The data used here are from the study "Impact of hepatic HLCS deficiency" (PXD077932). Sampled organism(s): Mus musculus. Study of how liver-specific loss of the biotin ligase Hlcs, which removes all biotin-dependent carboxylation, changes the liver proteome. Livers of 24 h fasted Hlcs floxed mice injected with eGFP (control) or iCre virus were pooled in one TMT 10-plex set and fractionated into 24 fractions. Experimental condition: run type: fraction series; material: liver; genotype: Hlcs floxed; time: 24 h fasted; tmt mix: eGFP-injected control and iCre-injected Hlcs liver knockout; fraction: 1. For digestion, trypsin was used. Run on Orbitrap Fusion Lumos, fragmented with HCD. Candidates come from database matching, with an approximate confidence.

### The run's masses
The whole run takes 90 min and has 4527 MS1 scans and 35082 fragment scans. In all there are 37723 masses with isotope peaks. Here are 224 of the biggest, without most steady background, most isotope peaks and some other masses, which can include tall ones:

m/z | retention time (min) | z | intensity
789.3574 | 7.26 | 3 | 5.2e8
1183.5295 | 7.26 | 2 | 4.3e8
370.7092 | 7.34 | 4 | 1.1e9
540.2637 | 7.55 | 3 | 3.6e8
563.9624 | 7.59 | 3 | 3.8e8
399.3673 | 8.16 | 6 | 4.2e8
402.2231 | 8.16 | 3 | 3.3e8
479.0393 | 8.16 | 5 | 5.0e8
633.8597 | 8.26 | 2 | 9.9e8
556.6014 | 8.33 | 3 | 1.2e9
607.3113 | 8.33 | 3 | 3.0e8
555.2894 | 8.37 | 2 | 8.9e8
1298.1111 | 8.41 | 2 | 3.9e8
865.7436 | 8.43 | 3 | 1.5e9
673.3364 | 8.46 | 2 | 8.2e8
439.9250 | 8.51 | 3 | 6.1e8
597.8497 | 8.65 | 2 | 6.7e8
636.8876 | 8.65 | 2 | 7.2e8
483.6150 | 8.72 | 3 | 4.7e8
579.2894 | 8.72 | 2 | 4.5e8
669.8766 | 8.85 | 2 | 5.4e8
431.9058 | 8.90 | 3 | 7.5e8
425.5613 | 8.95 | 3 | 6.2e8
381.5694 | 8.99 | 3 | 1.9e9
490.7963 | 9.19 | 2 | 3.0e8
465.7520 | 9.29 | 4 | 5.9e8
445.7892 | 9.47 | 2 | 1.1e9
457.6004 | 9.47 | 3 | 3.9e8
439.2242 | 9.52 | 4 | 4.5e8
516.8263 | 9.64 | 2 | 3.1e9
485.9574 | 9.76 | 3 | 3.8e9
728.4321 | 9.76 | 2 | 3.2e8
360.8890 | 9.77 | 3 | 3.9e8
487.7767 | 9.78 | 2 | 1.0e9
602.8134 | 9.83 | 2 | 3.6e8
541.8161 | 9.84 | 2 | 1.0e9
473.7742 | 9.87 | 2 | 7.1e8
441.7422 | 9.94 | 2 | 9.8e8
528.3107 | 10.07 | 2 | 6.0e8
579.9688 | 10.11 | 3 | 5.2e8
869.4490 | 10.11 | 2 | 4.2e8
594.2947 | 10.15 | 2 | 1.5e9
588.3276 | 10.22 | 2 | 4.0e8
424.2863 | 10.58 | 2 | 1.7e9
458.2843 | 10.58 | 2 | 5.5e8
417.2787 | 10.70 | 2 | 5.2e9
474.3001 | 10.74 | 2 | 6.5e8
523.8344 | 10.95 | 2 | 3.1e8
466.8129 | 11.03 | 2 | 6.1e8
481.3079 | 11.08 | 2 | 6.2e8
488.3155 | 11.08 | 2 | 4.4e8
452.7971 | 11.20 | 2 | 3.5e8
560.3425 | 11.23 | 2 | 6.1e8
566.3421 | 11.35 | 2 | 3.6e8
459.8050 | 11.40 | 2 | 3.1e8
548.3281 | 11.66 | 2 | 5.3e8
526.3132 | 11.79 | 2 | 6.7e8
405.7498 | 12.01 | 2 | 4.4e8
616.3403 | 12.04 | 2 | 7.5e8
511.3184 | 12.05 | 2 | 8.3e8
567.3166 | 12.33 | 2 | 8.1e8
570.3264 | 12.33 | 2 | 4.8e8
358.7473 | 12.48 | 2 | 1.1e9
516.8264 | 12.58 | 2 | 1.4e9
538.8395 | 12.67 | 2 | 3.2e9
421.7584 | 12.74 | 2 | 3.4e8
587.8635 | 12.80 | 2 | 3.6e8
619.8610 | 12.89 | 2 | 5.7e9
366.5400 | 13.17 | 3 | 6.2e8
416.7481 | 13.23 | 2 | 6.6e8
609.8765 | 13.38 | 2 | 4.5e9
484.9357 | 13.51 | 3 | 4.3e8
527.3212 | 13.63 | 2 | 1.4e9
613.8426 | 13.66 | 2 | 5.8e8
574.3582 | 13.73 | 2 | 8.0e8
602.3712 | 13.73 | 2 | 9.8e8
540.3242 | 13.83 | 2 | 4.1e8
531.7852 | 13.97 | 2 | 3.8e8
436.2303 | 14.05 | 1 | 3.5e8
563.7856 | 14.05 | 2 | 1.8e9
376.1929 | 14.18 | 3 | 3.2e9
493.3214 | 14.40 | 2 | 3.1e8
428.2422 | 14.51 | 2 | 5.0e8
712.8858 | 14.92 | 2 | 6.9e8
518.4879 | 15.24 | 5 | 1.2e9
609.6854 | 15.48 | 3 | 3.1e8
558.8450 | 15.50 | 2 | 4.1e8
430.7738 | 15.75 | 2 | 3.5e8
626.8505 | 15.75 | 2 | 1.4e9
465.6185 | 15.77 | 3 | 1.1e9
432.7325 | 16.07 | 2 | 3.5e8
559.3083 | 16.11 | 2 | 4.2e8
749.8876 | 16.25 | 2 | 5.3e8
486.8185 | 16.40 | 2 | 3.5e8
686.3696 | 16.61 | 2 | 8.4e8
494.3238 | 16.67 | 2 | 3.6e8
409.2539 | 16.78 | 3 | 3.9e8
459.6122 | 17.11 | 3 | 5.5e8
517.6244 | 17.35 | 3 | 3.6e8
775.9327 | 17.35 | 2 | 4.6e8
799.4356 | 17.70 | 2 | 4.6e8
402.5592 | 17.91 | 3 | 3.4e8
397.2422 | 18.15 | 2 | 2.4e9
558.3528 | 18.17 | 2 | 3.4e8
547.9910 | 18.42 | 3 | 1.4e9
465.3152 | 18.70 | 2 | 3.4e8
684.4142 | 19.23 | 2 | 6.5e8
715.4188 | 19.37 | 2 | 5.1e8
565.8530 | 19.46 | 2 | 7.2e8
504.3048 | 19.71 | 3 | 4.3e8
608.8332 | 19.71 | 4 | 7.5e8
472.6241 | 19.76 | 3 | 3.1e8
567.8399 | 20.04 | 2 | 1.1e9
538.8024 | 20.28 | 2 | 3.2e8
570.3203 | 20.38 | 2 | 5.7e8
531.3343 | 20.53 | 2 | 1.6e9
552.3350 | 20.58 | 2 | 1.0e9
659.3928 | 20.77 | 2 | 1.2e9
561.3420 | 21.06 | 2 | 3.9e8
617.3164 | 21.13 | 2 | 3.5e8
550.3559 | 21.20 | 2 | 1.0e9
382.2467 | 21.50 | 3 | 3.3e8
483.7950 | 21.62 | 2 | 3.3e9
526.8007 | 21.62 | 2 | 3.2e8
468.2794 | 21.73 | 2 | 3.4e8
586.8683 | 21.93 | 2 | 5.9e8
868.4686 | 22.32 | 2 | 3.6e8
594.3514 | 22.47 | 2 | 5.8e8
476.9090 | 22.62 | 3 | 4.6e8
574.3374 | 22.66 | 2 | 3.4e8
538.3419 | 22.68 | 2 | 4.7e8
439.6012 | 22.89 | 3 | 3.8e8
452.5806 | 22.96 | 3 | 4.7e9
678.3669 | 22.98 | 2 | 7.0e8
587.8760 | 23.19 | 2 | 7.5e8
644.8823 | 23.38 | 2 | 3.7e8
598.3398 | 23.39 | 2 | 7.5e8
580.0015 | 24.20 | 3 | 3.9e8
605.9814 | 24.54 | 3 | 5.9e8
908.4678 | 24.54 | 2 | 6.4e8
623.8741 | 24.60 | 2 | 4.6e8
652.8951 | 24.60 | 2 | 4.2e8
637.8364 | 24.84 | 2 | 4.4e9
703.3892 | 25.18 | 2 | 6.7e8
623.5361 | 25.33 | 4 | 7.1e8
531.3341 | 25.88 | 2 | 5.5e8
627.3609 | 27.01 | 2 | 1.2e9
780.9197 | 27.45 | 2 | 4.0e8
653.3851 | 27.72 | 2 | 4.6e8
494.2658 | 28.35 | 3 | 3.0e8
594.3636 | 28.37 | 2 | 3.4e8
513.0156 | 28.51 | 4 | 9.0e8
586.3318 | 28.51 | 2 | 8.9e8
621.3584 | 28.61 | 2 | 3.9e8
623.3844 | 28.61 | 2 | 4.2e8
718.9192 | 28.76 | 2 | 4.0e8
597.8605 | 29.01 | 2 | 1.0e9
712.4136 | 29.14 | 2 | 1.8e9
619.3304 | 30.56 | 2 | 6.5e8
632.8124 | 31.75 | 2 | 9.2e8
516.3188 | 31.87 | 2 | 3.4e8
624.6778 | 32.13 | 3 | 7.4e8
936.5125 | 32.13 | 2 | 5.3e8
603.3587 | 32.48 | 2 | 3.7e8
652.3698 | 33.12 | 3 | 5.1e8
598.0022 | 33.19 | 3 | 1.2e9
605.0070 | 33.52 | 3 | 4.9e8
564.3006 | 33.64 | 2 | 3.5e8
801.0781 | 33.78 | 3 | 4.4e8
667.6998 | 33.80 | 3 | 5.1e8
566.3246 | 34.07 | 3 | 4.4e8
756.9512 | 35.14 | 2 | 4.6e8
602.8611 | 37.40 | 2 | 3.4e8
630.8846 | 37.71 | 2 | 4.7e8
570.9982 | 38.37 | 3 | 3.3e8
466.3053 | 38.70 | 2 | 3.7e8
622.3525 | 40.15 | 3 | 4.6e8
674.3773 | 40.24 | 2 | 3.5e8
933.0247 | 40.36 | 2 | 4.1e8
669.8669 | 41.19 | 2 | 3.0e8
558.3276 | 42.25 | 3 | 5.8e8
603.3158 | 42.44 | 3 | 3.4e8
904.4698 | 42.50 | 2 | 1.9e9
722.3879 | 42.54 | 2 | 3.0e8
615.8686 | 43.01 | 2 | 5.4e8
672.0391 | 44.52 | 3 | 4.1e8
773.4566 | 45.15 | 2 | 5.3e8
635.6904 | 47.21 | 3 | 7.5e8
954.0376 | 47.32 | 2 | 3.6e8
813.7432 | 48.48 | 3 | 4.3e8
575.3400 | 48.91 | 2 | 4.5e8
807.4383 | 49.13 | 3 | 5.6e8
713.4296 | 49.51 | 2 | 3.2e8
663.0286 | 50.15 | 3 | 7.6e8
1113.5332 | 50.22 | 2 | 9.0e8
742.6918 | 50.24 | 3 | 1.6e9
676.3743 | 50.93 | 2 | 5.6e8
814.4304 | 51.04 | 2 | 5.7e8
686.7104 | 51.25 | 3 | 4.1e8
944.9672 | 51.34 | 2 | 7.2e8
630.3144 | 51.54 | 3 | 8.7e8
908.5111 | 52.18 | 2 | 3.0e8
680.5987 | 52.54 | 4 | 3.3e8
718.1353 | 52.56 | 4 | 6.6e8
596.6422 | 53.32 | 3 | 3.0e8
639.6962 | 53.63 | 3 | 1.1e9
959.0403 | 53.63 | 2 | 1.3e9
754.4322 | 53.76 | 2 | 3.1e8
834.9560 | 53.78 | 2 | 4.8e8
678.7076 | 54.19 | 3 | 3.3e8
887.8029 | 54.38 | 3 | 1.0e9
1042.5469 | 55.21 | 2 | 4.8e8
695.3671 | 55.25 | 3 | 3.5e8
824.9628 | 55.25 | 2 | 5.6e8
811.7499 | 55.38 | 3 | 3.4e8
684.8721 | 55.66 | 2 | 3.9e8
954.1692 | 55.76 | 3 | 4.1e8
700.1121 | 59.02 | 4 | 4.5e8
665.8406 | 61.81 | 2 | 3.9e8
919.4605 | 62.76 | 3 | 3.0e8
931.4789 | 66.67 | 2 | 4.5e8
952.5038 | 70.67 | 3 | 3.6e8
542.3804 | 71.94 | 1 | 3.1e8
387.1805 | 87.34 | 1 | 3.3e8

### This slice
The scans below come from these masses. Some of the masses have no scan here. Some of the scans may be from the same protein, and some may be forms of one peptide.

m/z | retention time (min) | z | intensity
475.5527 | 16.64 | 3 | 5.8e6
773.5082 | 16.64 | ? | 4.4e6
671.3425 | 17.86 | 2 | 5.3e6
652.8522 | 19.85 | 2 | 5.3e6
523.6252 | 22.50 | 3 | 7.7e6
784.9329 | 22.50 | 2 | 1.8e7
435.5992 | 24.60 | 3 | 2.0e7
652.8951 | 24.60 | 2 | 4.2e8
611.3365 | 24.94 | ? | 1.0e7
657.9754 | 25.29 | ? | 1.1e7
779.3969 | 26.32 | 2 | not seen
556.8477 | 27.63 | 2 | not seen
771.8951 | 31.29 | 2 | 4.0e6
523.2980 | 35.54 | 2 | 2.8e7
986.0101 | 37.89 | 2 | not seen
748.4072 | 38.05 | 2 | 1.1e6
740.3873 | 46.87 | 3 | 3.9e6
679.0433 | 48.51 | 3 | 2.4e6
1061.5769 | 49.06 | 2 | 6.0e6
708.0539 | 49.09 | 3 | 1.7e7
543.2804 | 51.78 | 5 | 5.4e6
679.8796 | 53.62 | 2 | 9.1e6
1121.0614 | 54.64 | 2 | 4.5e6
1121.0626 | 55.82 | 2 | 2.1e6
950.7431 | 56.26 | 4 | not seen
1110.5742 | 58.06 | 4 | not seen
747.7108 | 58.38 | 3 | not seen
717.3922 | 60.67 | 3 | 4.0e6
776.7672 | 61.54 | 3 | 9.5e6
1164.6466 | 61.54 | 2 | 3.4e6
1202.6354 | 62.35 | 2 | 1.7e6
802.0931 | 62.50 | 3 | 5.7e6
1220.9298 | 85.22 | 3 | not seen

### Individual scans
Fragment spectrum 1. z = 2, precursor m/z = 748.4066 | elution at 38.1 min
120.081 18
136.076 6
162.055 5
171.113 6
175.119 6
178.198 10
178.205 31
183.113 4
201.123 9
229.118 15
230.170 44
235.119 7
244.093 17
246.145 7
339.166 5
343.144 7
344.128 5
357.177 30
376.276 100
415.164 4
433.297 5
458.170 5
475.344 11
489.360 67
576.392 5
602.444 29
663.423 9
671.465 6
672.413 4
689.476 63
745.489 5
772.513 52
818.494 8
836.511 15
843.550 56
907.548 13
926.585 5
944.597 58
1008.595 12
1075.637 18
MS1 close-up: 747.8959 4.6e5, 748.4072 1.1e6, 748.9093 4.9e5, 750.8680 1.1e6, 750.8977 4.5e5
Candidate: LDQMTAM[Oxidation]SLLK[TMT6plex]
Certainty: near certain
Identified fragments: 376.276 -> y(1) | 489.360 -> y(2) | 602.444 -> y(3) | 689.476 -> y(4) | 836.511 -> y(5) | 907.548 -> y(6) | 1008.595 -> y(7) | 229.118 -> b(2) | 357.177 -> b(3) | 671.465 -> y(4)-H2O | 772.513 -> y(5)-CH4SO | 818.494 -> y(5)-H2O | 843.550 -> y(6)-CH4SO | 944.597 -> y(7)-CH4SO | 1075.637 -> y(8)-CH4SO | 339.166 -> b(3)-H2O | 201.123 -> a(2) | 244.093 -> int DQ | 230.170 -> cleaved tag

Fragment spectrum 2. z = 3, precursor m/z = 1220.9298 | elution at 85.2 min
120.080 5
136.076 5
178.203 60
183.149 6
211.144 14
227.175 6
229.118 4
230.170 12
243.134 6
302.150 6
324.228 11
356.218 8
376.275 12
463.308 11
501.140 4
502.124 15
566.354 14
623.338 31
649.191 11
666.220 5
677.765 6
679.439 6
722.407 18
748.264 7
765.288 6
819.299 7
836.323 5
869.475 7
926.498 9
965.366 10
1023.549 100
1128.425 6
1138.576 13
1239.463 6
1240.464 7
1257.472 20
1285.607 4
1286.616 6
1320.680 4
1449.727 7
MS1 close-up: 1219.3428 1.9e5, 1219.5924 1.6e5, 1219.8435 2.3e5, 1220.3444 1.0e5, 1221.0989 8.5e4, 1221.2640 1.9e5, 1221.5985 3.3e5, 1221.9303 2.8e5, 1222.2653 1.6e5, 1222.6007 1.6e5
Candidate: QC[Carbamidomethyl]DDFVAEYEPLLLEILVEVM[Oxidation]DPGFVC[Carbamidomethyl]SK[TMT6plex]
Certainty: near certain
Identified fragments: 376.275 -> y(1) | 463.308 -> y(2) | 623.338 -> y(3) | 722.407 -> y(4) | 869.475 -> y(5) | 926.498 -> y(6) | 1023.549 -> y(7) | 1138.576 -> y(8) | 1285.607 -> y(9) | 666.220 -> b(5) | 765.288 -> b(6) | 836.323 -> b(7) | 965.366 -> b(8) | 1128.425 -> b(9) | 1257.472 -> b(10) | 1320.680 -> y(10)-CH4SO | 1449.727 -> y(11)-CH4SO | 501.140 -> b(4)-H2O | 502.124 -> b(4)-NH3 | 649.191 -> b(5)-NH3 | 748.264 -> b(6)-NH3 | 819.299 -> b(7)-NH3 | 1239.463 -> b(10)-H2O | 183.149 -> int PL-CO | 211.144 -> int PL | 227.175 -> int LL | 229.118 -> int VE | 243.134 -> int LE | 302.150 -> int PGF | 324.228 -> int PLL | 356.218 -> int LLE | 566.354 -> int PLLLE | 679.439 -> int PLLLEI | 120.080 -> imm. F | 136.076 -> imm. Y | 230.170 -> cleaved tag | 1240.464 -> b(10)-H2O iso1 | 1286.616 -> y(9) iso1

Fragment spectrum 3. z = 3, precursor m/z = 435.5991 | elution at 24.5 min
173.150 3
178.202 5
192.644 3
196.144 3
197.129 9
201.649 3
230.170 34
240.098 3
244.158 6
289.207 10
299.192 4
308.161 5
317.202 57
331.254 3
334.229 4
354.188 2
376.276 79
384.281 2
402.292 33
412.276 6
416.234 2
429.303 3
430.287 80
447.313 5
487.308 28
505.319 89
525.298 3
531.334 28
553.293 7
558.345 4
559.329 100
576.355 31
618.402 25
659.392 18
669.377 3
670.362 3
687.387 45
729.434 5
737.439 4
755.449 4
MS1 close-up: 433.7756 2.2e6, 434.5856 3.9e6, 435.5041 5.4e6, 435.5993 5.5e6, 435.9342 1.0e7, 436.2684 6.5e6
Candidate: [TMT6plex]-SIEQLEK[TMT6plex]
Certainty: near certain
Identified fragments: 376.276 -> y(1) | 505.319 -> y(2) | 618.402 -> y(3) | 317.202 -> b(1) | 430.287 -> b(2) | 559.329 -> b(3) | 687.387 -> b(4) | 487.308 -> y(2)-H2O | 244.158 -> y(2)-H2O 2+ | 729.434 -> y(4)-NH3 | 412.276 -> b(2)-H2O | 669.377 -> b(4)-H2O | 670.362 -> b(4)-NH3 | 289.207 -> a(1) | 402.292 -> a(2) | 531.334 -> a(3) | 659.392 -> a(4) | 230.170 -> cleaved tag

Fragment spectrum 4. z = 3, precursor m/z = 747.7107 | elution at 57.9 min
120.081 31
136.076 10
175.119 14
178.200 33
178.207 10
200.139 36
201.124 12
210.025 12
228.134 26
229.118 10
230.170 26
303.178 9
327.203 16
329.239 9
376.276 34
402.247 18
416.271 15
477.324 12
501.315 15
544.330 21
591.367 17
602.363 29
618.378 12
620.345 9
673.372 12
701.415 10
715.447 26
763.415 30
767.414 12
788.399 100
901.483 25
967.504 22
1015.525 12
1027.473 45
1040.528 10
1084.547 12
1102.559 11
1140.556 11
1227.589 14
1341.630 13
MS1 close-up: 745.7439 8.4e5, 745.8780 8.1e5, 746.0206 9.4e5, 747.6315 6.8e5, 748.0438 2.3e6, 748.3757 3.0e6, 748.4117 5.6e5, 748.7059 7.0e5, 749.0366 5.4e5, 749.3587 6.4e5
Candidate: NIVAVGAGFC[Carbamidomethyl]DGLGFGDNTK[TMT6plex]
Certainty: very likely
Identified fragments: 376.276 -> y(1) | 477.324 -> y(2) | 591.367 -> y(3) | 763.415 -> y(5) | 967.504 -> y(7) | 228.134 -> b(2) | 327.203 -> b(3) | 200.139 -> a(2) | 120.081 -> imm. F | 230.170 -> cleaved tag

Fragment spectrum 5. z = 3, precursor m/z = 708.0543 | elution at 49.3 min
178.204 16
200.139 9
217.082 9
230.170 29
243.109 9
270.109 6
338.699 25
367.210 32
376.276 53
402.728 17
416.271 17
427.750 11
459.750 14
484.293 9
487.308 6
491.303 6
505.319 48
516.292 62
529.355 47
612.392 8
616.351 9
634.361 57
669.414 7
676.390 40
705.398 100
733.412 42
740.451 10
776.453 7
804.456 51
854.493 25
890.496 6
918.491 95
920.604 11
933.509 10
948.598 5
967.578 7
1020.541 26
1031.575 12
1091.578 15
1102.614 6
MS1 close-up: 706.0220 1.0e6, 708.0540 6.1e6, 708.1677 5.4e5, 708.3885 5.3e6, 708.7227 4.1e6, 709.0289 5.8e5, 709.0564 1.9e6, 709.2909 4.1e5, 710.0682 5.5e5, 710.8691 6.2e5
Candidate: [TMT6plex]-SVLM[Oxidation]GANIASEVAEEK[TMT6plex]
Certainty: near certain
Identified fragments: 376.276 -> y(1) | 505.319 -> y(2) | 634.361 -> y(3) | 705.398 -> y(4) | 933.509 -> y(6) | 1020.541 -> y(7) | 1091.578 -> y(8) | 416.271 -> b(2) | 529.355 -> b(3) | 676.390 -> b(4) | 733.412 -> b(5) | 804.456 -> b(6) | 918.491 -> b(7) | 1031.575 -> b(8) | 1102.614 -> b(9) | 487.308 -> y(2)-H2O | 616.351 -> y(3)-H2O | 612.392 -> b(4)-CH4SO | 669.414 -> b(5)-CH4SO | 740.451 -> b(6)-CH4SO | 854.493 -> b(7)-CH4SO | 967.578 -> b(8)-CH4SO | 776.453 -> a(6) | 890.496 -> a(7) | 217.082 -> int SE | 243.109 -> int GAN | 230.170 -> cleaved tag

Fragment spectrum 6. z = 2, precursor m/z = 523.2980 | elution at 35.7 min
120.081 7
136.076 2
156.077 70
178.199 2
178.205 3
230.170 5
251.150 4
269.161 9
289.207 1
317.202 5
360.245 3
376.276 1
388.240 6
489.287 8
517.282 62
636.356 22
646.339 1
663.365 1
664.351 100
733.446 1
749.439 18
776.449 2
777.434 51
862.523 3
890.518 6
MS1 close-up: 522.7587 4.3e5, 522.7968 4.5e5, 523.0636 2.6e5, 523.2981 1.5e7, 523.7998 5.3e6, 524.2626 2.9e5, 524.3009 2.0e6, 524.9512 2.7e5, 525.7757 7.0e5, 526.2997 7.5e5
Candidate: [TMT6plex]-SAEFLLH
Certainty: near certain
Identified fragments: 156.077 -> y(1) | 269.161 -> y(2) | 317.202 -> b(1) | 388.240 -> b(2) | 517.282 -> b(3) | 664.351 -> b(4) | 777.434 -> b(5) | 890.518 -> b(6) | 251.150 -> y(2)-H2O | 646.339 -> b(4)-H2O | 289.207 -> a(1) | 360.245 -> a(2) | 489.287 -> a(3) | 636.356 -> a(4) | 749.439 -> a(5) | 862.523 -> a(6) | 120.081 -> imm. F | 230.170 -> cleaved tag

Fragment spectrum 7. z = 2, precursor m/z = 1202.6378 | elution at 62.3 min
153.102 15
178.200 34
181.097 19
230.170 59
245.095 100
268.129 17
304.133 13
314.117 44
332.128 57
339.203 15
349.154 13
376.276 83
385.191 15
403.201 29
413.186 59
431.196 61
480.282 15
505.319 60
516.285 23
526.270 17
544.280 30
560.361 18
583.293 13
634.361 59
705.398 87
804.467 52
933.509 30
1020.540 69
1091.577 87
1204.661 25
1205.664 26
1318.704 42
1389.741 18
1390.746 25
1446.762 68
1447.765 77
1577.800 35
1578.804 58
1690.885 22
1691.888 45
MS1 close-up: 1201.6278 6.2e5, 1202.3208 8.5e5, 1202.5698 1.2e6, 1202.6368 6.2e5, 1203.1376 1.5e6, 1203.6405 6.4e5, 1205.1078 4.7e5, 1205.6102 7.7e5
Compared with scan 5, this peptide measures about 282.12 Da heavier. Recurring here: scan 5's y(1), y(2), y(3), y(4), y(6), y(7) and y(8).
Candidate: LGIPM[Oxidation]SVLMGANIASEVAEEK[TMT6plex]
Certainty: very likely
Identified fragments: 376.276 -> y(1) | 505.319 -> y(2) | 634.361 -> y(3) | 705.398 -> y(4) | 804.467 -> y(5) | 933.509 -> y(6) | 1020.540 -> y(7) | 1091.577 -> y(8) | 1204.661 -> y(9) | 1318.704 -> y(10) | 1389.741 -> y(11) | 1446.762 -> y(12) | 1577.800 -> y(13) | 1690.885 -> y(14) | 153.102 -> b(2)-H2O | 245.095 -> int PM[Oxidation] | 314.117 -> int PM[Oxidation]S-H2O | 332.128 -> int PM[Oxidation]S | 431.196 -> int PM[Oxidation]SV | 544.280 -> int PM[Oxidation]SVL | 230.170 -> cleaved tag | 1205.664 -> y(9) iso1 | 1390.746 -> y(11) iso1 | 1447.765 -> y(12) iso1 | 1578.804 -> y(13) iso1

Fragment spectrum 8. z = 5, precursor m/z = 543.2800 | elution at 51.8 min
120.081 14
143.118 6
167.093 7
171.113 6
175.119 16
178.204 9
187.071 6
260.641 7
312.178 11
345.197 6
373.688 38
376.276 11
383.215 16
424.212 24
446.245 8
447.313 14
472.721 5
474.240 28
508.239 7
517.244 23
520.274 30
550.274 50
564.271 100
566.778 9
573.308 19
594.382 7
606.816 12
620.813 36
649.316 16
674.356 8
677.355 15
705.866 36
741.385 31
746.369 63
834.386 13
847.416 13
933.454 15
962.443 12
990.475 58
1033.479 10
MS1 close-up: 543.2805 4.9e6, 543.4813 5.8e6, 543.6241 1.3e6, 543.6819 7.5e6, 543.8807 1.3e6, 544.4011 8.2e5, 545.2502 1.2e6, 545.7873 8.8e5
Candidate: [TMT6plex]-DEVTC[Carbamidomethyl]VGHIIGAVVADTPEHAHR
Certainty: near certain
Identified fragments: 175.119 -> y(1) | 312.178 -> y(2) | 383.215 -> y(3) | 520.274 -> y(4) | 260.641 -> y(4) 2+ | 649.316 -> y(5) | 746.369 -> y(6) | 373.688 -> y(6) 2+ | 847.416 -> y(7) | 424.212 -> y(7) 2+ | 962.443 -> y(8) | 1033.479 -> y(9) | 517.244 -> y(9) 2+ | 566.778 -> y(10) 2+ | 345.197 -> b(1) | 474.240 -> b(2) | 573.308 -> b(3) | 674.356 -> b(4) | 834.386 -> b(5) | 933.454 -> b(6) | 990.475 -> b(7) | 564.271 -> b(8) 2+ | 620.813 -> b(9) 2+ | 677.355 -> b(10) 2+ | 705.866 -> b(11) 2+ | 741.385 -> b(12) 2+ | 472.721 -> y(8)-H2O 2+ | 508.239 -> y(9)-H2O 2+ | 446.245 -> a(2) | 143.118 -> int IG-CO | 171.113 -> int IG | 187.071 -> int AD

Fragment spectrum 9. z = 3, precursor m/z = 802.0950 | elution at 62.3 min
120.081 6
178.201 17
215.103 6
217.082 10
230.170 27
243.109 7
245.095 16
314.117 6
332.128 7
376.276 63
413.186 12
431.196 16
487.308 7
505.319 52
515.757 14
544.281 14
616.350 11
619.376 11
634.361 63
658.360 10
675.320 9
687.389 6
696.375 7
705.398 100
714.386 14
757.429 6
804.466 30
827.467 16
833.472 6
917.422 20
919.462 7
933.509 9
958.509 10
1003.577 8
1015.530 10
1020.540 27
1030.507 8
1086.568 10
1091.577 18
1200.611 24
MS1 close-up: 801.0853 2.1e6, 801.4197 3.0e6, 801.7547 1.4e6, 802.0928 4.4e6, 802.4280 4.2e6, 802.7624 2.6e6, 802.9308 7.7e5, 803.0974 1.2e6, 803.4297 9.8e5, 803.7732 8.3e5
Same neutral mass as scan 7, at another charge and at about the same time. Recurring here: scan 7's y(1), y(2), y(3), y(4), y(5), y(6), y(7) and y(8).
Candidate: LGIPM[Oxidation]SVLMGANIASEVAEEK[TMT6plex]
Certainty: very likely
Identified fragments: 376.276 -> y(1) | 505.319 -> y(2) | 634.361 -> y(3) | 705.398 -> y(4) | 804.466 -> y(5) | 933.509 -> y(6) | 1020.540 -> y(7) | 1091.577 -> y(8) | 714.386 -> b(7) | 827.467 -> b(8) | 958.509 -> b(9) | 1015.530 -> b(10) | 1086.568 -> b(11) | 1200.611 -> b(12) | 487.308 -> y(2)-H2O | 616.350 -> y(3)-H2O | 687.389 -> y(4)-H2O | 696.375 -> b(7)-H2O | 217.082 -> int SE | 243.109 -> int GAN | 245.095 -> int PM[Oxidation] | 314.117 -> int PM[Oxidation]S-H2O | 332.128 -> int PM[Oxidation]S | 431.196 -> int PM[Oxidation]SV | 544.281 -> int PM[Oxidation]SVL | 675.320 -> int PM[Oxidation]SVLM | 230.170 -> cleaved tag

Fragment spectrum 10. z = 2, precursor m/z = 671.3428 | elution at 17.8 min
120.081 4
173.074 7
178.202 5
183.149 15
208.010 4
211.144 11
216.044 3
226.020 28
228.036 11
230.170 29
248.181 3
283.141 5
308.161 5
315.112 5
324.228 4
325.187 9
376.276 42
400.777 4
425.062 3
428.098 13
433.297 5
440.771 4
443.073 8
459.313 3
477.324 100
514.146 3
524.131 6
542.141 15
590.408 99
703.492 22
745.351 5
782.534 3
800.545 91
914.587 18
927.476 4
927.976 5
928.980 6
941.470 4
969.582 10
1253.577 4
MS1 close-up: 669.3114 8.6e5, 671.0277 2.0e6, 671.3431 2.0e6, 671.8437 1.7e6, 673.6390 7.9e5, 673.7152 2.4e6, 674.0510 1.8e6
Candidate: unidentified

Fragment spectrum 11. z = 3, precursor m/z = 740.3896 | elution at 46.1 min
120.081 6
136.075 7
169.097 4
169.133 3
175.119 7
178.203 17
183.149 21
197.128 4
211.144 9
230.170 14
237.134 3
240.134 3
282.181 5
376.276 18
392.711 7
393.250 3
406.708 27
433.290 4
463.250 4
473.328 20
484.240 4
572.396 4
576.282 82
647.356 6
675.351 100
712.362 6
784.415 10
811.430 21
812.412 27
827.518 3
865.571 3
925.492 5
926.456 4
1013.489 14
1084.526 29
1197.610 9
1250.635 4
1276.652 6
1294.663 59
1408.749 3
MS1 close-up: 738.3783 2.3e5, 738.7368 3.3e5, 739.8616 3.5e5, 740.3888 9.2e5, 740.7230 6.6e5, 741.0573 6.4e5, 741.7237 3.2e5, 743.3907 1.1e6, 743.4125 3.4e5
Candidate: [TMT6plex]-SSGDVHLPIASDVSTFTTR
Certainty: near certain
Identified fragments: 175.119 -> y(1) | 712.362 -> y(6) | 811.430 -> y(7) | 926.456 -> y(8) | 1013.489 -> y(9) | 1084.526 -> y(10) | 1197.610 -> y(11) | 1294.663 -> y(12) | 576.282 -> b(4) | 675.351 -> b(5) | 812.412 -> b(6) | 406.708 -> b(6) 2+ | 925.492 -> b(7) | 463.250 -> b(7) 2+ | 647.356 -> b(11) 2+ | 1276.652 -> y(12)-H2O | 784.415 -> a(6) | 183.149 -> int LP-CO | 211.144 -> int LP | 237.134 -> int VH | 282.181 -> int PIA | 484.240 -> int PIASD | 120.081 -> imm. F | 230.170 -> cleaved tag

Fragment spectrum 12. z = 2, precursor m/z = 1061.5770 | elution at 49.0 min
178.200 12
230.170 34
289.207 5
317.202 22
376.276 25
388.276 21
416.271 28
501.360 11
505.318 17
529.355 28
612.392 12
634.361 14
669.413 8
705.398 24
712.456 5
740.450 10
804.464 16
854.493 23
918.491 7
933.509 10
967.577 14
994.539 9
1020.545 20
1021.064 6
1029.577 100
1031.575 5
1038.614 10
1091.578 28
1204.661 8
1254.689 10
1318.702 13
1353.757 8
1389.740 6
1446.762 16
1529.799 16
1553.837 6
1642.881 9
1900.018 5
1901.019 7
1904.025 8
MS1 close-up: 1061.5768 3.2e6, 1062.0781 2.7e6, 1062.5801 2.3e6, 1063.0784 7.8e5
Same neutral mass as scan 5, at another charge and at about the same time. Shared peaks include scan 5's b(8), y(1), y(2), y(3), y(4), y(6), y(7) and y(8).
Candidate: [TMT6plex]-SVLM[Oxidation]GANIASEVAEEK[TMT6plex]
Certainty: near certain
Identified fragments: 376.276 -> y(1) | 505.318 -> y(2) | 634.361 -> y(3) | 705.398 -> y(4) | 933.509 -> y(6) | 1020.545 -> y(7) | 1091.578 -> y(8) | 1204.661 -> y(9) | 1389.740 -> y(11) | 1446.762 -> y(12) | 317.202 -> b(1) | 416.271 -> b(2) | 529.355 -> b(3) | 918.491 -> b(7) | 1031.575 -> b(8) | 1529.799 -> y(13)-CH4SO | 1642.881 -> y(14)-CH4SO | 612.392 -> b(4)-CH4SO | 669.413 -> b(5)-CH4SO | 740.450 -> b(6)-CH4SO | 854.493 -> b(7)-CH4SO | 967.577 -> b(8)-CH4SO | 1038.614 -> b(9)-CH4SO | 1254.689 -> b(11)-CH4SO | 1353.757 -> b(12)-CH4SO | 1553.837 -> b(14)-CH4SO | 289.207 -> a(1) | 388.276 -> a(2) | 501.360 -> a(3) | 1029.577 -> p-CH4SO 2+ | 230.170 -> cleaved tag

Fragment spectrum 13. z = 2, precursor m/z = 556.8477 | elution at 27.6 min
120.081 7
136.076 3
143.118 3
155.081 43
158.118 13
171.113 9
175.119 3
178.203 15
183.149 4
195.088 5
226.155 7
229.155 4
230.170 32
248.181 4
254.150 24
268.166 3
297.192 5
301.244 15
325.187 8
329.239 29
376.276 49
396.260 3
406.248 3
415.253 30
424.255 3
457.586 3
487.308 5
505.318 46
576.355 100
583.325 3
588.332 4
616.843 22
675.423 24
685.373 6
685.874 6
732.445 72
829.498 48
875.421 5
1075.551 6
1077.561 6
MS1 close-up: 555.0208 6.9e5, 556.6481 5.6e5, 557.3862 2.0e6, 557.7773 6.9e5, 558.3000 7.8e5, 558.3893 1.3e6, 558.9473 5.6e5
Candidate: IGLPGVAEK[TMT6plex]
Certainty: near certain
Identified fragments: 376.276 -> y(1) | 505.318 -> y(2) | 576.355 -> y(3) | 675.423 -> y(4) | 732.445 -> y(5) | 829.498 -> y(6) | 415.253 -> y(6) 2+ | 171.113 -> b(2) | 487.308 -> y(2)-H2O | 406.248 -> y(6)-H2O 2+ | 143.118 -> a(2) | 155.081 -> int PG | 254.150 -> int PGV | 268.166 -> int GLP | 325.187 -> int GLPG | 230.170 -> cleaved tag

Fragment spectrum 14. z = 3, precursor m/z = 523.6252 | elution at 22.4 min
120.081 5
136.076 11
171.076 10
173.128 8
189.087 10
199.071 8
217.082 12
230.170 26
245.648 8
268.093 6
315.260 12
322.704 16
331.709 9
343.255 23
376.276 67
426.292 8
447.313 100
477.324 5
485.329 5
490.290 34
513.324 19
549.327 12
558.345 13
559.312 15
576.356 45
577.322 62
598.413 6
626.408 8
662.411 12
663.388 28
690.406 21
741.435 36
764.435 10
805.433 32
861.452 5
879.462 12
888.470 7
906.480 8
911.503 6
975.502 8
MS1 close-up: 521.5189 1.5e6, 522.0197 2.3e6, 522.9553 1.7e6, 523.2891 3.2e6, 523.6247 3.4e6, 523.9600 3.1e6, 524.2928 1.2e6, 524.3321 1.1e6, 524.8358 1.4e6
Candidate: [TMT6plex]-IM[Oxidation]SIDTSEAK[TMT6plex]
Certainty: near certain
Identified fragments: 376.276 -> y(1) | 447.313 -> y(2) | 576.356 -> y(3) | 663.388 -> y(4) | 764.435 -> y(5) | 879.462 -> y(6) | 343.255 -> b(1) | 490.290 -> b(2) | 577.322 -> b(3) | 690.406 -> b(4) | 805.433 -> b(5) | 906.480 -> b(6) | 558.345 -> y(3)-H2O | 861.452 -> y(6)-H2O | 426.292 -> b(2)-CH4SO | 513.324 -> b(3)-CH4SO | 559.312 -> b(3)-H2O | 626.408 -> b(4)-CH4SO | 741.435 -> b(5)-CH4SO | 888.470 -> b(6)-H2O | 975.502 -> b(7)-H2O | 315.260 -> a(1) | 549.327 -> a(3) | 662.411 -> a(4) | 171.076 -> int TS-H2O | 189.087 -> int TS | 199.071 -> int DT-H2O | 217.082 -> int DT | 230.170 -> cleaved tag

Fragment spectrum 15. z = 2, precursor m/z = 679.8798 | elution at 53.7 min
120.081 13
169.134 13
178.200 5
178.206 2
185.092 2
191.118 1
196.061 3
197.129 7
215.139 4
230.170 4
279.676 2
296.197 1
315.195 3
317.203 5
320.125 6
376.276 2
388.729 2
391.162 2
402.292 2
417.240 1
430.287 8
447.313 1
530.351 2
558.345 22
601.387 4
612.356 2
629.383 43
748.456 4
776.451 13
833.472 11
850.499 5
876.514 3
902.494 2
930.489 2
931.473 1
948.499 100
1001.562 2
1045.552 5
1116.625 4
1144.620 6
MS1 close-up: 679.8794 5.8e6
Candidate: [TMT6plex]-SIQAFGDPVVP
Certainty: near certain
Identified fragments: 215.139 -> y(2) | 317.203 -> b(1) | 430.287 -> b(2) | 558.345 -> b(3) | 629.383 -> b(4) | 776.451 -> b(5) | 833.472 -> b(6) | 948.499 -> b(7) | 1045.552 -> b(8) | 1144.620 -> b(9) | 197.129 -> y(2)-H2O | 296.197 -> y(3)-H2O | 612.356 -> b(4)-NH3 | 930.489 -> b(7)-H2O | 931.473 -> b(7)-NH3 | 402.292 -> a(2) | 530.351 -> a(3) | 601.387 -> a(4) | 748.456 -> a(5) | 1116.625 -> a(9) | 320.125 -> int FGD | 391.162 -> int AFGD | 120.081 -> imm. F | 230.170 -> cleaved tag

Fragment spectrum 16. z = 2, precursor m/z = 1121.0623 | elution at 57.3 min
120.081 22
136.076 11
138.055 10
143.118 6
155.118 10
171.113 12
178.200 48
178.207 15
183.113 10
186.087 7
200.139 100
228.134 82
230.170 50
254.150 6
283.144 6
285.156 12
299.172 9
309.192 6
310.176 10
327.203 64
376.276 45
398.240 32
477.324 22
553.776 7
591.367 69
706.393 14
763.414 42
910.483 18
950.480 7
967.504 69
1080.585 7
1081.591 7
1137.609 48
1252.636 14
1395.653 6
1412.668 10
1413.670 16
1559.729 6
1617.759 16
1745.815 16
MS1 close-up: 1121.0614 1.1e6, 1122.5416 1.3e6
The same neutral mass as scan 4, in a different charge state. Recurring here: that scan's b(2), b(3), y(1), y(2), y(3), y(5) and y(7).
Candidate: NIVAVGAGFC[Carbamidomethyl]DGLGFGDNTK[TMT6plex]
Certainty: near certain
Identified fragments: 376.276 -> y(1) | 477.324 -> y(2) | 591.367 -> y(3) | 706.393 -> y(4) | 763.414 -> y(5) | 910.483 -> y(6) | 967.504 -> y(7) | 1080.585 -> y(8) | 1137.609 -> y(9) | 1252.636 -> y(10) | 1412.668 -> y(11) | 1559.729 -> y(12) | 228.134 -> b(2) | 327.203 -> b(3) | 398.240 -> b(4) | 950.480 -> y(7)-NH3 | 1395.653 -> y(11)-NH3 | 309.192 -> b(3)-H2O | 310.176 -> b(3)-NH3 | 200.139 -> a(2) | 143.118 -> int VA-CO | 171.113 -> int VA | 186.087 -> int GAG | 285.156 -> int VGAG | 299.172 -> int AVGA | 120.081 -> imm. F | 230.170 -> cleaved tag | 1081.591 -> y(8) iso1 | 1413.670 -> y(11) iso1

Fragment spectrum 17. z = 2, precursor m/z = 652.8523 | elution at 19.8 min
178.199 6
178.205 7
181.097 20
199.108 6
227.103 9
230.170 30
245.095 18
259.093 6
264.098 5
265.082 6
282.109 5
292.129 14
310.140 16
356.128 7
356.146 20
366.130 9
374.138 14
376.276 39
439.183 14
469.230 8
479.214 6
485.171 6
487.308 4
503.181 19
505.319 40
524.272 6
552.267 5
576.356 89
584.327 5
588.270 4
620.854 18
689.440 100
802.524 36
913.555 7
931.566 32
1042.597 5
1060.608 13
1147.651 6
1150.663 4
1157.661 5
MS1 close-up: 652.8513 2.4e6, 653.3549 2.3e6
Candidate: M[Oxidation]PEEILAEK[TMT6plex]
Certainty: near certain
Identified fragments: 376.276 -> y(1) | 505.319 -> y(2) | 576.356 -> y(3) | 689.440 -> y(4) | 802.524 -> y(5) | 931.566 -> y(6) | 1060.608 -> y(7) | 1157.661 -> y(8) | 245.095 -> b(2) | 374.138 -> b(3) | 503.181 -> b(4) | 487.308 -> y(2)-H2O | 913.555 -> y(6)-H2O | 1042.597 -> y(7)-H2O | 181.097 -> b(2)-CH4SO | 310.140 -> b(3)-CH4SO | 356.128 -> b(3)-H2O | 439.183 -> b(4)-CH4SO | 485.171 -> b(4)-H2O | 552.267 -> b(5)-CH4SO | 620.854 -> p-CH4SO 2+ | 199.108 -> int PE-CO | 227.103 -> int PE | 259.093 -> int EE | 356.146 -> int PEE | 469.230 -> int PEEI | 230.170 -> cleaved tag

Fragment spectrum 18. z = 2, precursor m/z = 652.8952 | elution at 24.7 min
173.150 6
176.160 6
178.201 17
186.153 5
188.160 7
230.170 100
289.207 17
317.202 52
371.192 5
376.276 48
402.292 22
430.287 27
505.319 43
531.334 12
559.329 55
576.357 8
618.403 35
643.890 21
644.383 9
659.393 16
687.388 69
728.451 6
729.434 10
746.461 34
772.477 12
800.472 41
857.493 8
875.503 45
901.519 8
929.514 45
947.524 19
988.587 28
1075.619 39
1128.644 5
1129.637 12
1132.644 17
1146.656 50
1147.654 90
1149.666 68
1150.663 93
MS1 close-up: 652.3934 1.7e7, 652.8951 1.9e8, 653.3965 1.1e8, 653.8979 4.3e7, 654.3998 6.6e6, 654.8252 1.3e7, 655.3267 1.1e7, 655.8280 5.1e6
Same neutral mass as scan 3, in a different charge state and at about the same time. Recurring here: that scan's b(1), b(2), b(3), b(4), y(1), y(2) and y(3).
Candidate: [TMT6plex]-SIEQLEK[TMT6plex]
Certainty: near certain
Identified fragments: 376.276 -> y(1) | 505.319 -> y(2) | 618.403 -> y(3) | 746.461 -> y(4) | 875.503 -> y(5) | 988.587 -> y(6) | 317.202 -> b(1) | 430.287 -> b(2) | 559.329 -> b(3) | 687.388 -> b(4) | 800.472 -> b(5) | 929.514 -> b(6) | 728.451 -> y(4)-H2O | 729.434 -> y(4)-NH3 | 857.493 -> y(5)-H2O | 289.207 -> a(1) | 402.292 -> a(2) | 531.334 -> a(3) | 659.393 -> a(4) | 772.477 -> a(5) | 901.519 -> a(6) | 643.890 -> p-H2O 2+ | 644.383 -> p-NH3 2+ | 371.192 -> int IEQ | 230.170 -> cleaved tag

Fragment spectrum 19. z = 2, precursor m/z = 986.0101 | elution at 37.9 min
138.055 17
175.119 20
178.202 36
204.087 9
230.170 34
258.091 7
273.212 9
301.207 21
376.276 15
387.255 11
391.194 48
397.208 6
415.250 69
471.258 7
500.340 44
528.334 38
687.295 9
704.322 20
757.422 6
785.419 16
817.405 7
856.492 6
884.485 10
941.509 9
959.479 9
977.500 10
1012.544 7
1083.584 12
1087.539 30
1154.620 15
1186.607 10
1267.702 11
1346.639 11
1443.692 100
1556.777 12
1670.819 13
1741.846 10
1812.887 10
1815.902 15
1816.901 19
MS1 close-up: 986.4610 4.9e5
Candidate: [TMT6plex]-ANLPC[Carbamidomethyl]VGAAALPTDSER
Certainty: near certain
Identified fragments: 175.119 -> y(1) | 391.194 -> y(3) | 704.322 -> y(6) | 817.405 -> y(7) | 959.479 -> y(9) | 1087.539 -> y(11) | 1186.607 -> y(12) | 1346.639 -> y(13) | 1443.692 -> y(14) | 1556.777 -> y(15) | 1670.819 -> y(16) | 301.207 -> b(1) | 415.250 -> b(2) | 528.334 -> b(3) | 785.419 -> b(5) | 884.485 -> b(6) | 941.509 -> b(7) | 1012.544 -> b(8) | 1083.584 -> b(9) | 1154.620 -> b(10) | 1267.702 -> b(11) | 687.295 -> y(6)-NH3 | 273.212 -> a(1) | 387.255 -> a(2) | 500.340 -> a(3) | 757.422 -> a(5) | 856.492 -> a(6) | 977.500 -> p-NH3 2+ | 258.091 -> int PC[Carbamidomethyl] | 230.170 -> cleaved tag

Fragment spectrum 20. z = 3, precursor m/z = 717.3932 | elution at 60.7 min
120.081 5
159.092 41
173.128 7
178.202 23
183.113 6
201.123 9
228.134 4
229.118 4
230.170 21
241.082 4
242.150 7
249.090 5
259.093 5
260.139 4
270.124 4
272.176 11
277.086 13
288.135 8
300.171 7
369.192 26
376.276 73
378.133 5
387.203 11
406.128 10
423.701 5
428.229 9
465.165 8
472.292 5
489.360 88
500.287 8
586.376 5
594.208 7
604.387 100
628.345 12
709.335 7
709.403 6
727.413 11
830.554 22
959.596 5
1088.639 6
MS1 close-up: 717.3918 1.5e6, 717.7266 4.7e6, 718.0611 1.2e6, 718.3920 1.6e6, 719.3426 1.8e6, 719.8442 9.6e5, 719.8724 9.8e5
Candidate: VTWIQVSTM[Oxidation]EELLDLK[TMT6plex]
Certainty: near certain
Identified fragments: 376.276 -> y(1) | 489.360 -> y(2) | 604.387 -> y(3) | 830.554 -> y(5) | 959.596 -> y(6) | 1088.639 -> y(7) | 201.123 -> b(2) | 387.203 -> b(3) | 500.287 -> b(4) | 628.345 -> b(5) | 727.413 -> b(6) | 586.376 -> y(3)-H2O | 183.113 -> b(2)-H2O | 369.192 -> b(3)-H2O | 709.403 -> b(6)-H2O | 173.128 -> a(2) | 472.292 -> a(4) | 228.134 -> int QV | 229.118 -> int LD | 241.082 -> int EE-H2O | 242.150 -> int IQ | 249.090 -> int TM[Oxidation] | 259.093 -> int EE | 260.139 -> int TW-CO | 270.124 -> int TW-H2O | 272.176 -> int WI-CO | 277.086 -> int M[Oxidation]E | 288.135 -> int TW | 300.171 -> int WI | 378.133 -> int TM[Oxidation]E | 406.128 -> int M[Oxidation]EE | 428.229 -> int WIQ | 465.165 -> int STM[Oxidation]E | 159.092 -> imm. W | 230.170 -> cleaved tag

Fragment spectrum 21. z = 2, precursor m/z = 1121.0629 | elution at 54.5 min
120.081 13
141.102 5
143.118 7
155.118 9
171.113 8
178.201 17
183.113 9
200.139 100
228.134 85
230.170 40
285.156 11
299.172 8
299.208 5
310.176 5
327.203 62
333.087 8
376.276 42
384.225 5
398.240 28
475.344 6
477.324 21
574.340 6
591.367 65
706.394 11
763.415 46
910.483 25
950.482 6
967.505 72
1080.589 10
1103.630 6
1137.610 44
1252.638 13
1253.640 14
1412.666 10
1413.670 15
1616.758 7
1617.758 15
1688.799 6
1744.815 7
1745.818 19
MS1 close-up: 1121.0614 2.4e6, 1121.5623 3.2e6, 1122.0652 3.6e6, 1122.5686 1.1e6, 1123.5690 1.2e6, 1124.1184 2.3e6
Same neutral mass as scan 4, in a different charge state, but 3 min earlier. Recurring here: scan 4's b(2), b(3), y(1), y(2), y(3), y(5) and y(7).
Candidate: NIVAVGAGFC[Carbamidomethyl]DGLGFGDNTK[TMT6plex]
Certainty: near certain
Identified fragments: 376.276 -> y(1) | 477.324 -> y(2) | 591.367 -> y(3) | 706.394 -> y(4) | 763.415 -> y(5) | 910.483 -> y(6) | 967.505 -> y(7) | 1080.589 -> y(8) | 1137.610 -> y(9) | 1252.638 -> y(10) | 1412.666 -> y(11) | 1616.758 -> y(13) | 1744.815 -> y(15) | 228.134 -> b(2) | 327.203 -> b(3) | 398.240 -> b(4) | 574.340 -> y(3)-NH3 | 950.482 -> y(7)-NH3 | 310.176 -> b(3)-NH3 | 200.139 -> a(2) | 299.208 -> a(3) | 143.118 -> int VA-CO | 171.113 -> int VA | 285.156 -> int VGAG | 299.172 -> int AVGA | 333.087 -> int C[Carbamidomethyl]DG | 120.081 -> imm. F | 230.170 -> cleaved tag | 1253.640 -> y(10) iso1 | 1413.670 -> y(11) iso1

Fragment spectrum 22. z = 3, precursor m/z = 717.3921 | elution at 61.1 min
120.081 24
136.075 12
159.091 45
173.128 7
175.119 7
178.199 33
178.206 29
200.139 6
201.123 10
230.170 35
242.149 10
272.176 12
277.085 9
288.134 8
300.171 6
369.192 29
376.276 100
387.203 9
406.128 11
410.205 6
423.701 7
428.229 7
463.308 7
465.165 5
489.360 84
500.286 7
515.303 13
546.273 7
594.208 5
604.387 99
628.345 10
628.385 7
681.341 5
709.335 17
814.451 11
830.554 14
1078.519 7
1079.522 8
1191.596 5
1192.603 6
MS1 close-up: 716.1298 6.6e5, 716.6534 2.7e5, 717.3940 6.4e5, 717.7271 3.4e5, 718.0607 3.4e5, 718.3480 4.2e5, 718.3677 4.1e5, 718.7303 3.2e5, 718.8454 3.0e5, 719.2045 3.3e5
The same precursor as scan 20 and at about the same time. Shared peaks include that scan's b(2), b(3), b(4), b(5), y(1), y(2), y(3) and y(5).
Candidate: VTWIQVSTM[Oxidation]EELLDLK[TMT6plex]
Certainty: near certain
Identified fragments: 376.276 -> y(1) | 489.360 -> y(2) | 604.387 -> y(3) | 830.554 -> y(5) | 201.123 -> b(2) | 387.203 -> b(3) | 500.286 -> b(4) | 628.345 -> b(5) | 814.451 -> b(7) | 369.192 -> b(3)-H2O | 173.128 -> a(2) | 242.149 -> int IQ | 272.176 -> int WI-CO | 277.085 -> int M[Oxidation]E | 288.134 -> int TW | 300.171 -> int WI | 406.128 -> int M[Oxidation]EE | 428.229 -> int WIQ | 465.165 -> int STM[Oxidation]E | 159.091 -> imm. W | 230.170 -> cleaved tag

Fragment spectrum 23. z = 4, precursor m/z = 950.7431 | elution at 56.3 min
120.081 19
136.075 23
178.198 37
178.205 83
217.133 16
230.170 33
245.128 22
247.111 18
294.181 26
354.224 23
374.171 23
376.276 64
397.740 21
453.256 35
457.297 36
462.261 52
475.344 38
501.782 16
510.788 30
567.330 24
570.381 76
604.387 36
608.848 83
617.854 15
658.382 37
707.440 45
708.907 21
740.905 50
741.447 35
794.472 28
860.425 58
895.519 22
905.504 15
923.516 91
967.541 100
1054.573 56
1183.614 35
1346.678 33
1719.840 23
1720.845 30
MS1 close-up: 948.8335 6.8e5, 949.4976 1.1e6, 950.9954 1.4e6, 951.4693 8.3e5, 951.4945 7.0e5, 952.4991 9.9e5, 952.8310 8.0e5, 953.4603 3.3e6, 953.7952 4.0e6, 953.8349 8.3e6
Candidate: [TMT6plex]-GAVLHSEPLTVM[Oxidation]VLTATDPFEYESPEHEVK[TMT6plex]
Certainty: near certain
Identified fragments: 376.276 -> y(1) | 475.344 -> y(2) | 604.387 -> y(3) | 741.447 -> y(4) | 967.541 -> y(6) | 1054.573 -> y(7) | 1183.614 -> y(8) | 1346.678 -> y(9) | 1719.840 -> y(12) | 860.425 -> y(12) 2+ | 457.297 -> b(3) | 570.381 -> b(4) | 707.440 -> b(5) | 354.224 -> b(5) 2+ | 794.472 -> b(6) | 397.740 -> b(6) 2+ | 923.516 -> b(7) | 462.261 -> b(7) 2+ | 510.788 -> b(8) 2+ | 567.330 -> b(9) 2+ | 617.854 -> b(10) 2+ | 740.905 -> b(12) 2+ | 294.181 -> y(3)-NH3 2+ | 905.504 -> b(7)-H2O | 453.256 -> b(7)-H2O 2+ | 501.782 -> b(8)-H2O 2+ | 608.848 -> b(10)-H2O 2+ | 658.382 -> b(11)-H2O 2+ | 895.519 -> a(7) | 217.133 -> int PF-CO | 245.128 -> int PF | 247.111 -> int VM[Oxidation] | 374.171 -> int PFE | 120.081 -> imm. F | 136.075 -> imm. Y | 230.170 -> cleaved tag | 1720.845 -> y(12) iso1

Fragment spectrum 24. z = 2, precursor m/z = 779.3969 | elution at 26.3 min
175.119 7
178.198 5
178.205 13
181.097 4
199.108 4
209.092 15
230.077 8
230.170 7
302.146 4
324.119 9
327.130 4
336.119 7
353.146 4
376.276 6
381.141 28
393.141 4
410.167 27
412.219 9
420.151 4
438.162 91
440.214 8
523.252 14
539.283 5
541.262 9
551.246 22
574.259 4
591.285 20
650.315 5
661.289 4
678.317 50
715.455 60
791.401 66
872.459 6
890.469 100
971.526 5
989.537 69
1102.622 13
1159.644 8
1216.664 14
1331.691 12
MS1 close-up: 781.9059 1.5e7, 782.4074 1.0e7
Candidate: EPDGGLVVLSGGGTSGR
Certainty: near certain
Identified fragments: 175.119 -> y(1) | 591.285 -> y(7) | 678.317 -> y(8) | 791.401 -> y(9) | 890.469 -> y(10) | 989.537 -> y(11) | 1102.622 -> y(12) | 1159.644 -> y(13) | 1216.664 -> y(14) | 1331.691 -> y(15) | 302.146 -> y(3)-NH3 | 574.259 -> y(7)-NH3 | 661.289 -> y(8)-NH3 | 872.459 -> y(10)-H2O | 971.526 -> y(11)-H2O | 209.092 -> b(2)-H2O | 324.119 -> b(3)-H2O | 381.141 -> b(4)-H2O | 438.162 -> b(5)-H2O | 551.246 -> b(6)-H2O | 650.315 -> b(7)-H2O | 199.108 -> a(2) | 230.077 -> int DGG | 327.130 -> int PDGG | 440.214 -> int PDGGL | 539.283 -> int PDGGLV

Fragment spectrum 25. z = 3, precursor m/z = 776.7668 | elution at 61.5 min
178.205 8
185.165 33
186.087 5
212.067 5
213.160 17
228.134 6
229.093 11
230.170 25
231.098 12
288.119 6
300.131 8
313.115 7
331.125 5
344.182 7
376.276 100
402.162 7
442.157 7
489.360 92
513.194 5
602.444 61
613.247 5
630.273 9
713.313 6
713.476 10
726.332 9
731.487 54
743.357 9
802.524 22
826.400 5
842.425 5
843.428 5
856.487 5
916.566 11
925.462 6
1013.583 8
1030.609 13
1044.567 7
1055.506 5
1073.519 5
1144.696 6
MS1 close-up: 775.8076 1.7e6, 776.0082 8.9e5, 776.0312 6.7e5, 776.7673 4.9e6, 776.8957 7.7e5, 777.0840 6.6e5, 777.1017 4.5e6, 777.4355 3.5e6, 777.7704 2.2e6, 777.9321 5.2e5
Candidate: IVENSEAVTEILNNAELLK[TMT6plex]
Certainty: near certain
Identified fragments: 376.276 -> y(1) | 489.360 -> y(2) | 602.444 -> y(3) | 731.487 -> y(4) | 802.524 -> y(5) | 916.566 -> y(6) | 1030.609 -> y(7) | 213.160 -> b(2) | 743.357 -> b(7) | 842.425 -> b(8) | 713.476 -> y(4)-H2O | 1013.583 -> y(7)-NH3 | 726.332 -> b(7)-NH3 | 925.462 -> b(9)-H2O | 185.165 -> a(2) | 186.087 -> int NA | 228.134 -> int LN | 229.093 -> int NN | 231.098 -> int TE | 288.119 -> int SEA | 300.131 -> int NNA | 313.115 -> int ENS-H2O | 331.125 -> int ENS | 344.182 -> int TEI | 402.162 -> int NSEA | 230.170 -> cleaved tag | 843.428 -> b(8) iso1

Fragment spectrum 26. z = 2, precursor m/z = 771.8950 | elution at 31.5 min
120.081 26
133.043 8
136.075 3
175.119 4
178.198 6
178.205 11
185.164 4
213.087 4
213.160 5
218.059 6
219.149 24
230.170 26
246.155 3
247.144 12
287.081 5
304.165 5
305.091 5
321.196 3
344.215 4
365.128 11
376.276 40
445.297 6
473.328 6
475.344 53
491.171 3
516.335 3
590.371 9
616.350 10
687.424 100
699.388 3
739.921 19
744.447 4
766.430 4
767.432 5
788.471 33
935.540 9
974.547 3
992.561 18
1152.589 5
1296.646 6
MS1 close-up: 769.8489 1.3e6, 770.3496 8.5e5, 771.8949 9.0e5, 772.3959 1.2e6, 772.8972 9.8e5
Candidate: FVGSC[Carbamidomethyl]GFTPDVK[TMT6plex]
Certainty: near certain
Identified fragments: 376.276 -> y(1) | 475.344 -> y(2) | 590.371 -> y(3) | 687.424 -> y(4) | 788.471 -> y(5) | 935.540 -> y(6) | 992.561 -> y(7) | 1152.589 -> y(8) | 1296.646 -> y(10) | 247.144 -> b(2) | 304.165 -> b(3) | 974.547 -> y(7)-H2O | 219.149 -> a(2) | 213.087 -> int PD | 218.059 -> int C[Carbamidomethyl]G | 287.081 -> int GSC[Carbamidomethyl]-H2O | 305.091 -> int GSC[Carbamidomethyl] | 365.128 -> int C[Carbamidomethyl]GF | 120.081 -> imm. F | 133.043 -> imm. C(cam) | 230.170 -> cleaved tag

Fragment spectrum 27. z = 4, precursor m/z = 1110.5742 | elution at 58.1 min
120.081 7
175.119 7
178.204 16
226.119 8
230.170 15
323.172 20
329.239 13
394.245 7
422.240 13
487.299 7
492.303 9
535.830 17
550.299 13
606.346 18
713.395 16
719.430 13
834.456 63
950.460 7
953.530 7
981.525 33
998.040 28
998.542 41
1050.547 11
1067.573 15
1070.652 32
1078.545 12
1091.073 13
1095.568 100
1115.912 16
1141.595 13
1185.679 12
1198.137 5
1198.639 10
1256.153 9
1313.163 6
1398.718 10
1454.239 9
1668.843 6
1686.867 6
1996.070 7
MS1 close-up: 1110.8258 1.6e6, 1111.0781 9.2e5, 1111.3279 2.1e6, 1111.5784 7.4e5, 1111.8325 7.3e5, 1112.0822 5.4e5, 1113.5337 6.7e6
Candidate: [TMT6plex]-VYNLDFNPPQVQGIDDITGEPLVQQEDDK[TMT6plex]PEAVAAR
Certainty: very likely
Identified fragments: 175.119 -> y(1) | 487.299 -> y(5) | 713.395 -> y(7) | 1070.652 -> y(8) | 535.830 -> y(8) 2+ | 1185.679 -> y(9) | 998.040 -> y(16) 2+ | 1091.073 -> y(18) 2+ | 1141.595 -> y(19) 2+ | 1198.137 -> y(20) 2+ | 1313.163 -> y(22) 2+ | 329.239 -> b(1) | 492.303 -> b(2) | 606.346 -> b(3) | 719.430 -> b(4) | 834.456 -> b(5) | 981.525 -> b(6) | 1095.568 -> b(7) | 1668.843 -> y(13)-NH3 | 1078.545 -> b(7)-NH3 | 953.530 -> a(6) | 1067.573 -> a(7) | 226.119 -> int PQ | 323.172 -> int PPQ | 422.240 -> int PPQV | 550.299 -> int PPQVQ | 120.081 -> imm. F | 230.170 -> cleaved tag | 998.542 -> y(16) 2+ iso1 | 1198.639 -> y(20) 2+ iso1

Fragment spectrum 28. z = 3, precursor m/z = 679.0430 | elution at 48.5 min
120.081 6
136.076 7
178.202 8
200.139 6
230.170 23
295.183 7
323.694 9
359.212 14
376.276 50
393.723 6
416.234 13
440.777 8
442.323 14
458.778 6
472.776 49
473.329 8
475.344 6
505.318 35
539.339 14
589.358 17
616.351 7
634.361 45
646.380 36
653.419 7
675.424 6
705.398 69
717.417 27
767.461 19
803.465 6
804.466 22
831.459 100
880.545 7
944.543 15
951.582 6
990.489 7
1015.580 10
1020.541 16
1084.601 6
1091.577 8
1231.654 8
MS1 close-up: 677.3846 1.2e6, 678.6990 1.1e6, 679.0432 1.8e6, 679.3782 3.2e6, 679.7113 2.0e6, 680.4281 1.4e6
Relative to scan 12, the neutral mass is about 87.03 Da lighter. Shared peaks include that scan's y(1), y(2), y(3), y(4), y(7) and y(8). Shifted by that mass: scan 12's b(3) to 442.323 (b(2) here), b(7) to 831.459 (b(6) here), b(8) to 944.543 (b(7) here).
Candidate: [TMT6plex]-VLM[Oxidation]GANIASEVAEEK[TMT6plex]
Certainty: near certain
Identified fragments: 376.276 -> y(1) | 505.318 -> y(2) | 634.361 -> y(3) | 705.398 -> y(4) | 804.466 -> y(5) | 1020.541 -> y(7) | 1091.577 -> y(8) | 442.323 -> b(2) | 589.358 -> b(3) | 646.380 -> b(4) | 717.417 -> b(5) | 831.459 -> b(6) | 944.543 -> b(7) | 1015.580 -> b(8) | 1231.654 -> b(10) | 616.351 -> y(3)-H2O | 653.419 -> b(5)-CH4SO | 767.461 -> b(6)-CH4SO | 880.545 -> b(7)-CH4SO | 951.582 -> b(8)-CH4SO | 1084.601 -> b(9)-H2O | 803.465 -> a(6) | 230.170 -> cleaved tag

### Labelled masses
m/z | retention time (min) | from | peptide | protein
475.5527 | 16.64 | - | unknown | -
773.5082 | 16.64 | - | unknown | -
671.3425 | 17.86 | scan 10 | unknown | -
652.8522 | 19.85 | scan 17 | M[Oxidation]PEEILAEK[TMT6plex] | Ces1e
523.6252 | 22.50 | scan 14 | [TMT6plex]-IM[Oxidation]SIDTSEAK[TMT6plex] | Xdh
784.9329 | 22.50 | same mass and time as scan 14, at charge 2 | [TMT6plex]-IM[Oxidation]SIDTSEAK[TMT6plex] | Xdh
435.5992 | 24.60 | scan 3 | [TMT6plex]-SIEQLEK[TMT6plex] | Gpd1
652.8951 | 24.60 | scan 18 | [TMT6plex]-SIEQLEK[TMT6plex] | Gpd1
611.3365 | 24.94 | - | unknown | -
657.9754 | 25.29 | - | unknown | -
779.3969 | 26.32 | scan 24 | EPDGGLVVLSGGGTSGR | Gckr
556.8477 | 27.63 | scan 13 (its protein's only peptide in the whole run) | IGLPGVAEK[TMT6plex] | Exosc5 (rests on one peptide)
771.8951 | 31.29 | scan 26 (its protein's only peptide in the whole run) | FVGSC[Carbamidomethyl]GFTPDVK[TMT6plex] | Tbl2 (rests on one peptide)
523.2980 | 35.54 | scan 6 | [TMT6plex]-SAEFLLH | Rpl17
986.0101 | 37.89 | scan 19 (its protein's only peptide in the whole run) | [TMT6plex]-ANLPC[Carbamidomethyl]VGAAALPTDSER | Atg4b (rests on one peptide)
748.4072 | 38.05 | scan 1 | LDQMTAM[Oxidation]SLLK[TMT6plex] | Ces1e
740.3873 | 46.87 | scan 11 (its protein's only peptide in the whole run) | [TMT6plex]-SSGDVHLPIASDVSTFTTR | Picalm (rests on one peptide)
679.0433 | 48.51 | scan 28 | [TMT6plex]-VLM[Oxidation]GANIASEVAEEK[TMT6plex] | Gpd1
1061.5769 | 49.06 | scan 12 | [TMT6plex]-SVLM[Oxidation]GANIASEVAEEK[TMT6plex] | Gpd1
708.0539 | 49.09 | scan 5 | [TMT6plex]-SVLM[Oxidation]GANIASEVAEEK[TMT6plex] | Gpd1
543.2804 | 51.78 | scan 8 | [TMT6plex]-DEVTC[Carbamidomethyl]VGHIIGAVVADTPEHAHR | Xdh
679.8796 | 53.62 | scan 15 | [TMT6plex]-SIQAFGDPVVP | Gckr
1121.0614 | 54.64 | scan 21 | NIVAVGAGFC[Carbamidomethyl]DGLGFGDNTK[TMT6plex] | Gpd1
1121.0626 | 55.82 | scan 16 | NIVAVGAGFC[Carbamidomethyl]DGLGFGDNTK[TMT6plex] | Gpd1
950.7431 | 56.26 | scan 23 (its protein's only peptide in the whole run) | [TMT6plex]-GAVLHSEPLTVM[Oxidation]VLTATDPFEYESPEHEVK[TMT6plex] | Ifi204 (or a close relative) (rests on one peptide)
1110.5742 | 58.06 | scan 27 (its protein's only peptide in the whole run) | [TMT6plex]-VYNLDFNPPQVQGIDDITGEPLVQQEDDK[TMT6plex]PEAVAAR | Ak4 (rests on one peptide)
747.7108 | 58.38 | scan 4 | NIVAVGAGFC[Carbamidomethyl]DGLGFGDNTK[TMT6plex] | Gpd1
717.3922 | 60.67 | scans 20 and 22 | VTWIQVSTM[Oxidation]EELLDLK[TMT6plex] | Xdh
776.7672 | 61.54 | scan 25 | IVENSEAVTEILNNAELLK[TMT6plex] | Psmd5
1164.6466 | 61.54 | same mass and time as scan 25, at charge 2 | IVENSEAVTEILNNAELLK[TMT6plex] | Psmd5
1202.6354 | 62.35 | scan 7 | LGIPM[Oxidation]SVLMGANIASEVAEEK[TMT6plex] | Gpd1
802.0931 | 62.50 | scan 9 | LGIPM[Oxidation]SVLMGANIASEVAEEK[TMT6plex] | Gpd1
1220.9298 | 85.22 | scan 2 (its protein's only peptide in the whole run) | QC[Carbamidomethyl]DDFVAEYEPLLLEILVEVM[Oxidation]DPGFVC[Carbamidomethyl]SK[TMT6plex] | Psap (rests on one peptide)

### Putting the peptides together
- Scans 1 and 17: 2 peptides of Carboxylesterase 1E (Ces1e, Q64176). These scans cover residues 331-339 and 372-382 of its 562 residues.
- Scans 3, 4, 5, 7, 9, 12, 16, 18, 21 and 28: 5 peptides of Glycerol-3-phosphate dehydrogenase [NAD(+)], cytoplasmic (Gpd1, P13707). These scans cover residues 140-160, 205-224 and 283-289 of its 349 residues.
- Scans 8, 14, 20 and 22: 3 peptides of Xanthine dehydrogenase/oxidase (Xdh, Q00519). These scans cover residues 236-251, 620-629 and 661-683 of its 1335 residues.
- Scans 15 and 24: 2 peptides of Glucokinase regulatory protein (Gckr, Q91X44). These scans cover residues 96-112 and 613-623 of its 623 residues.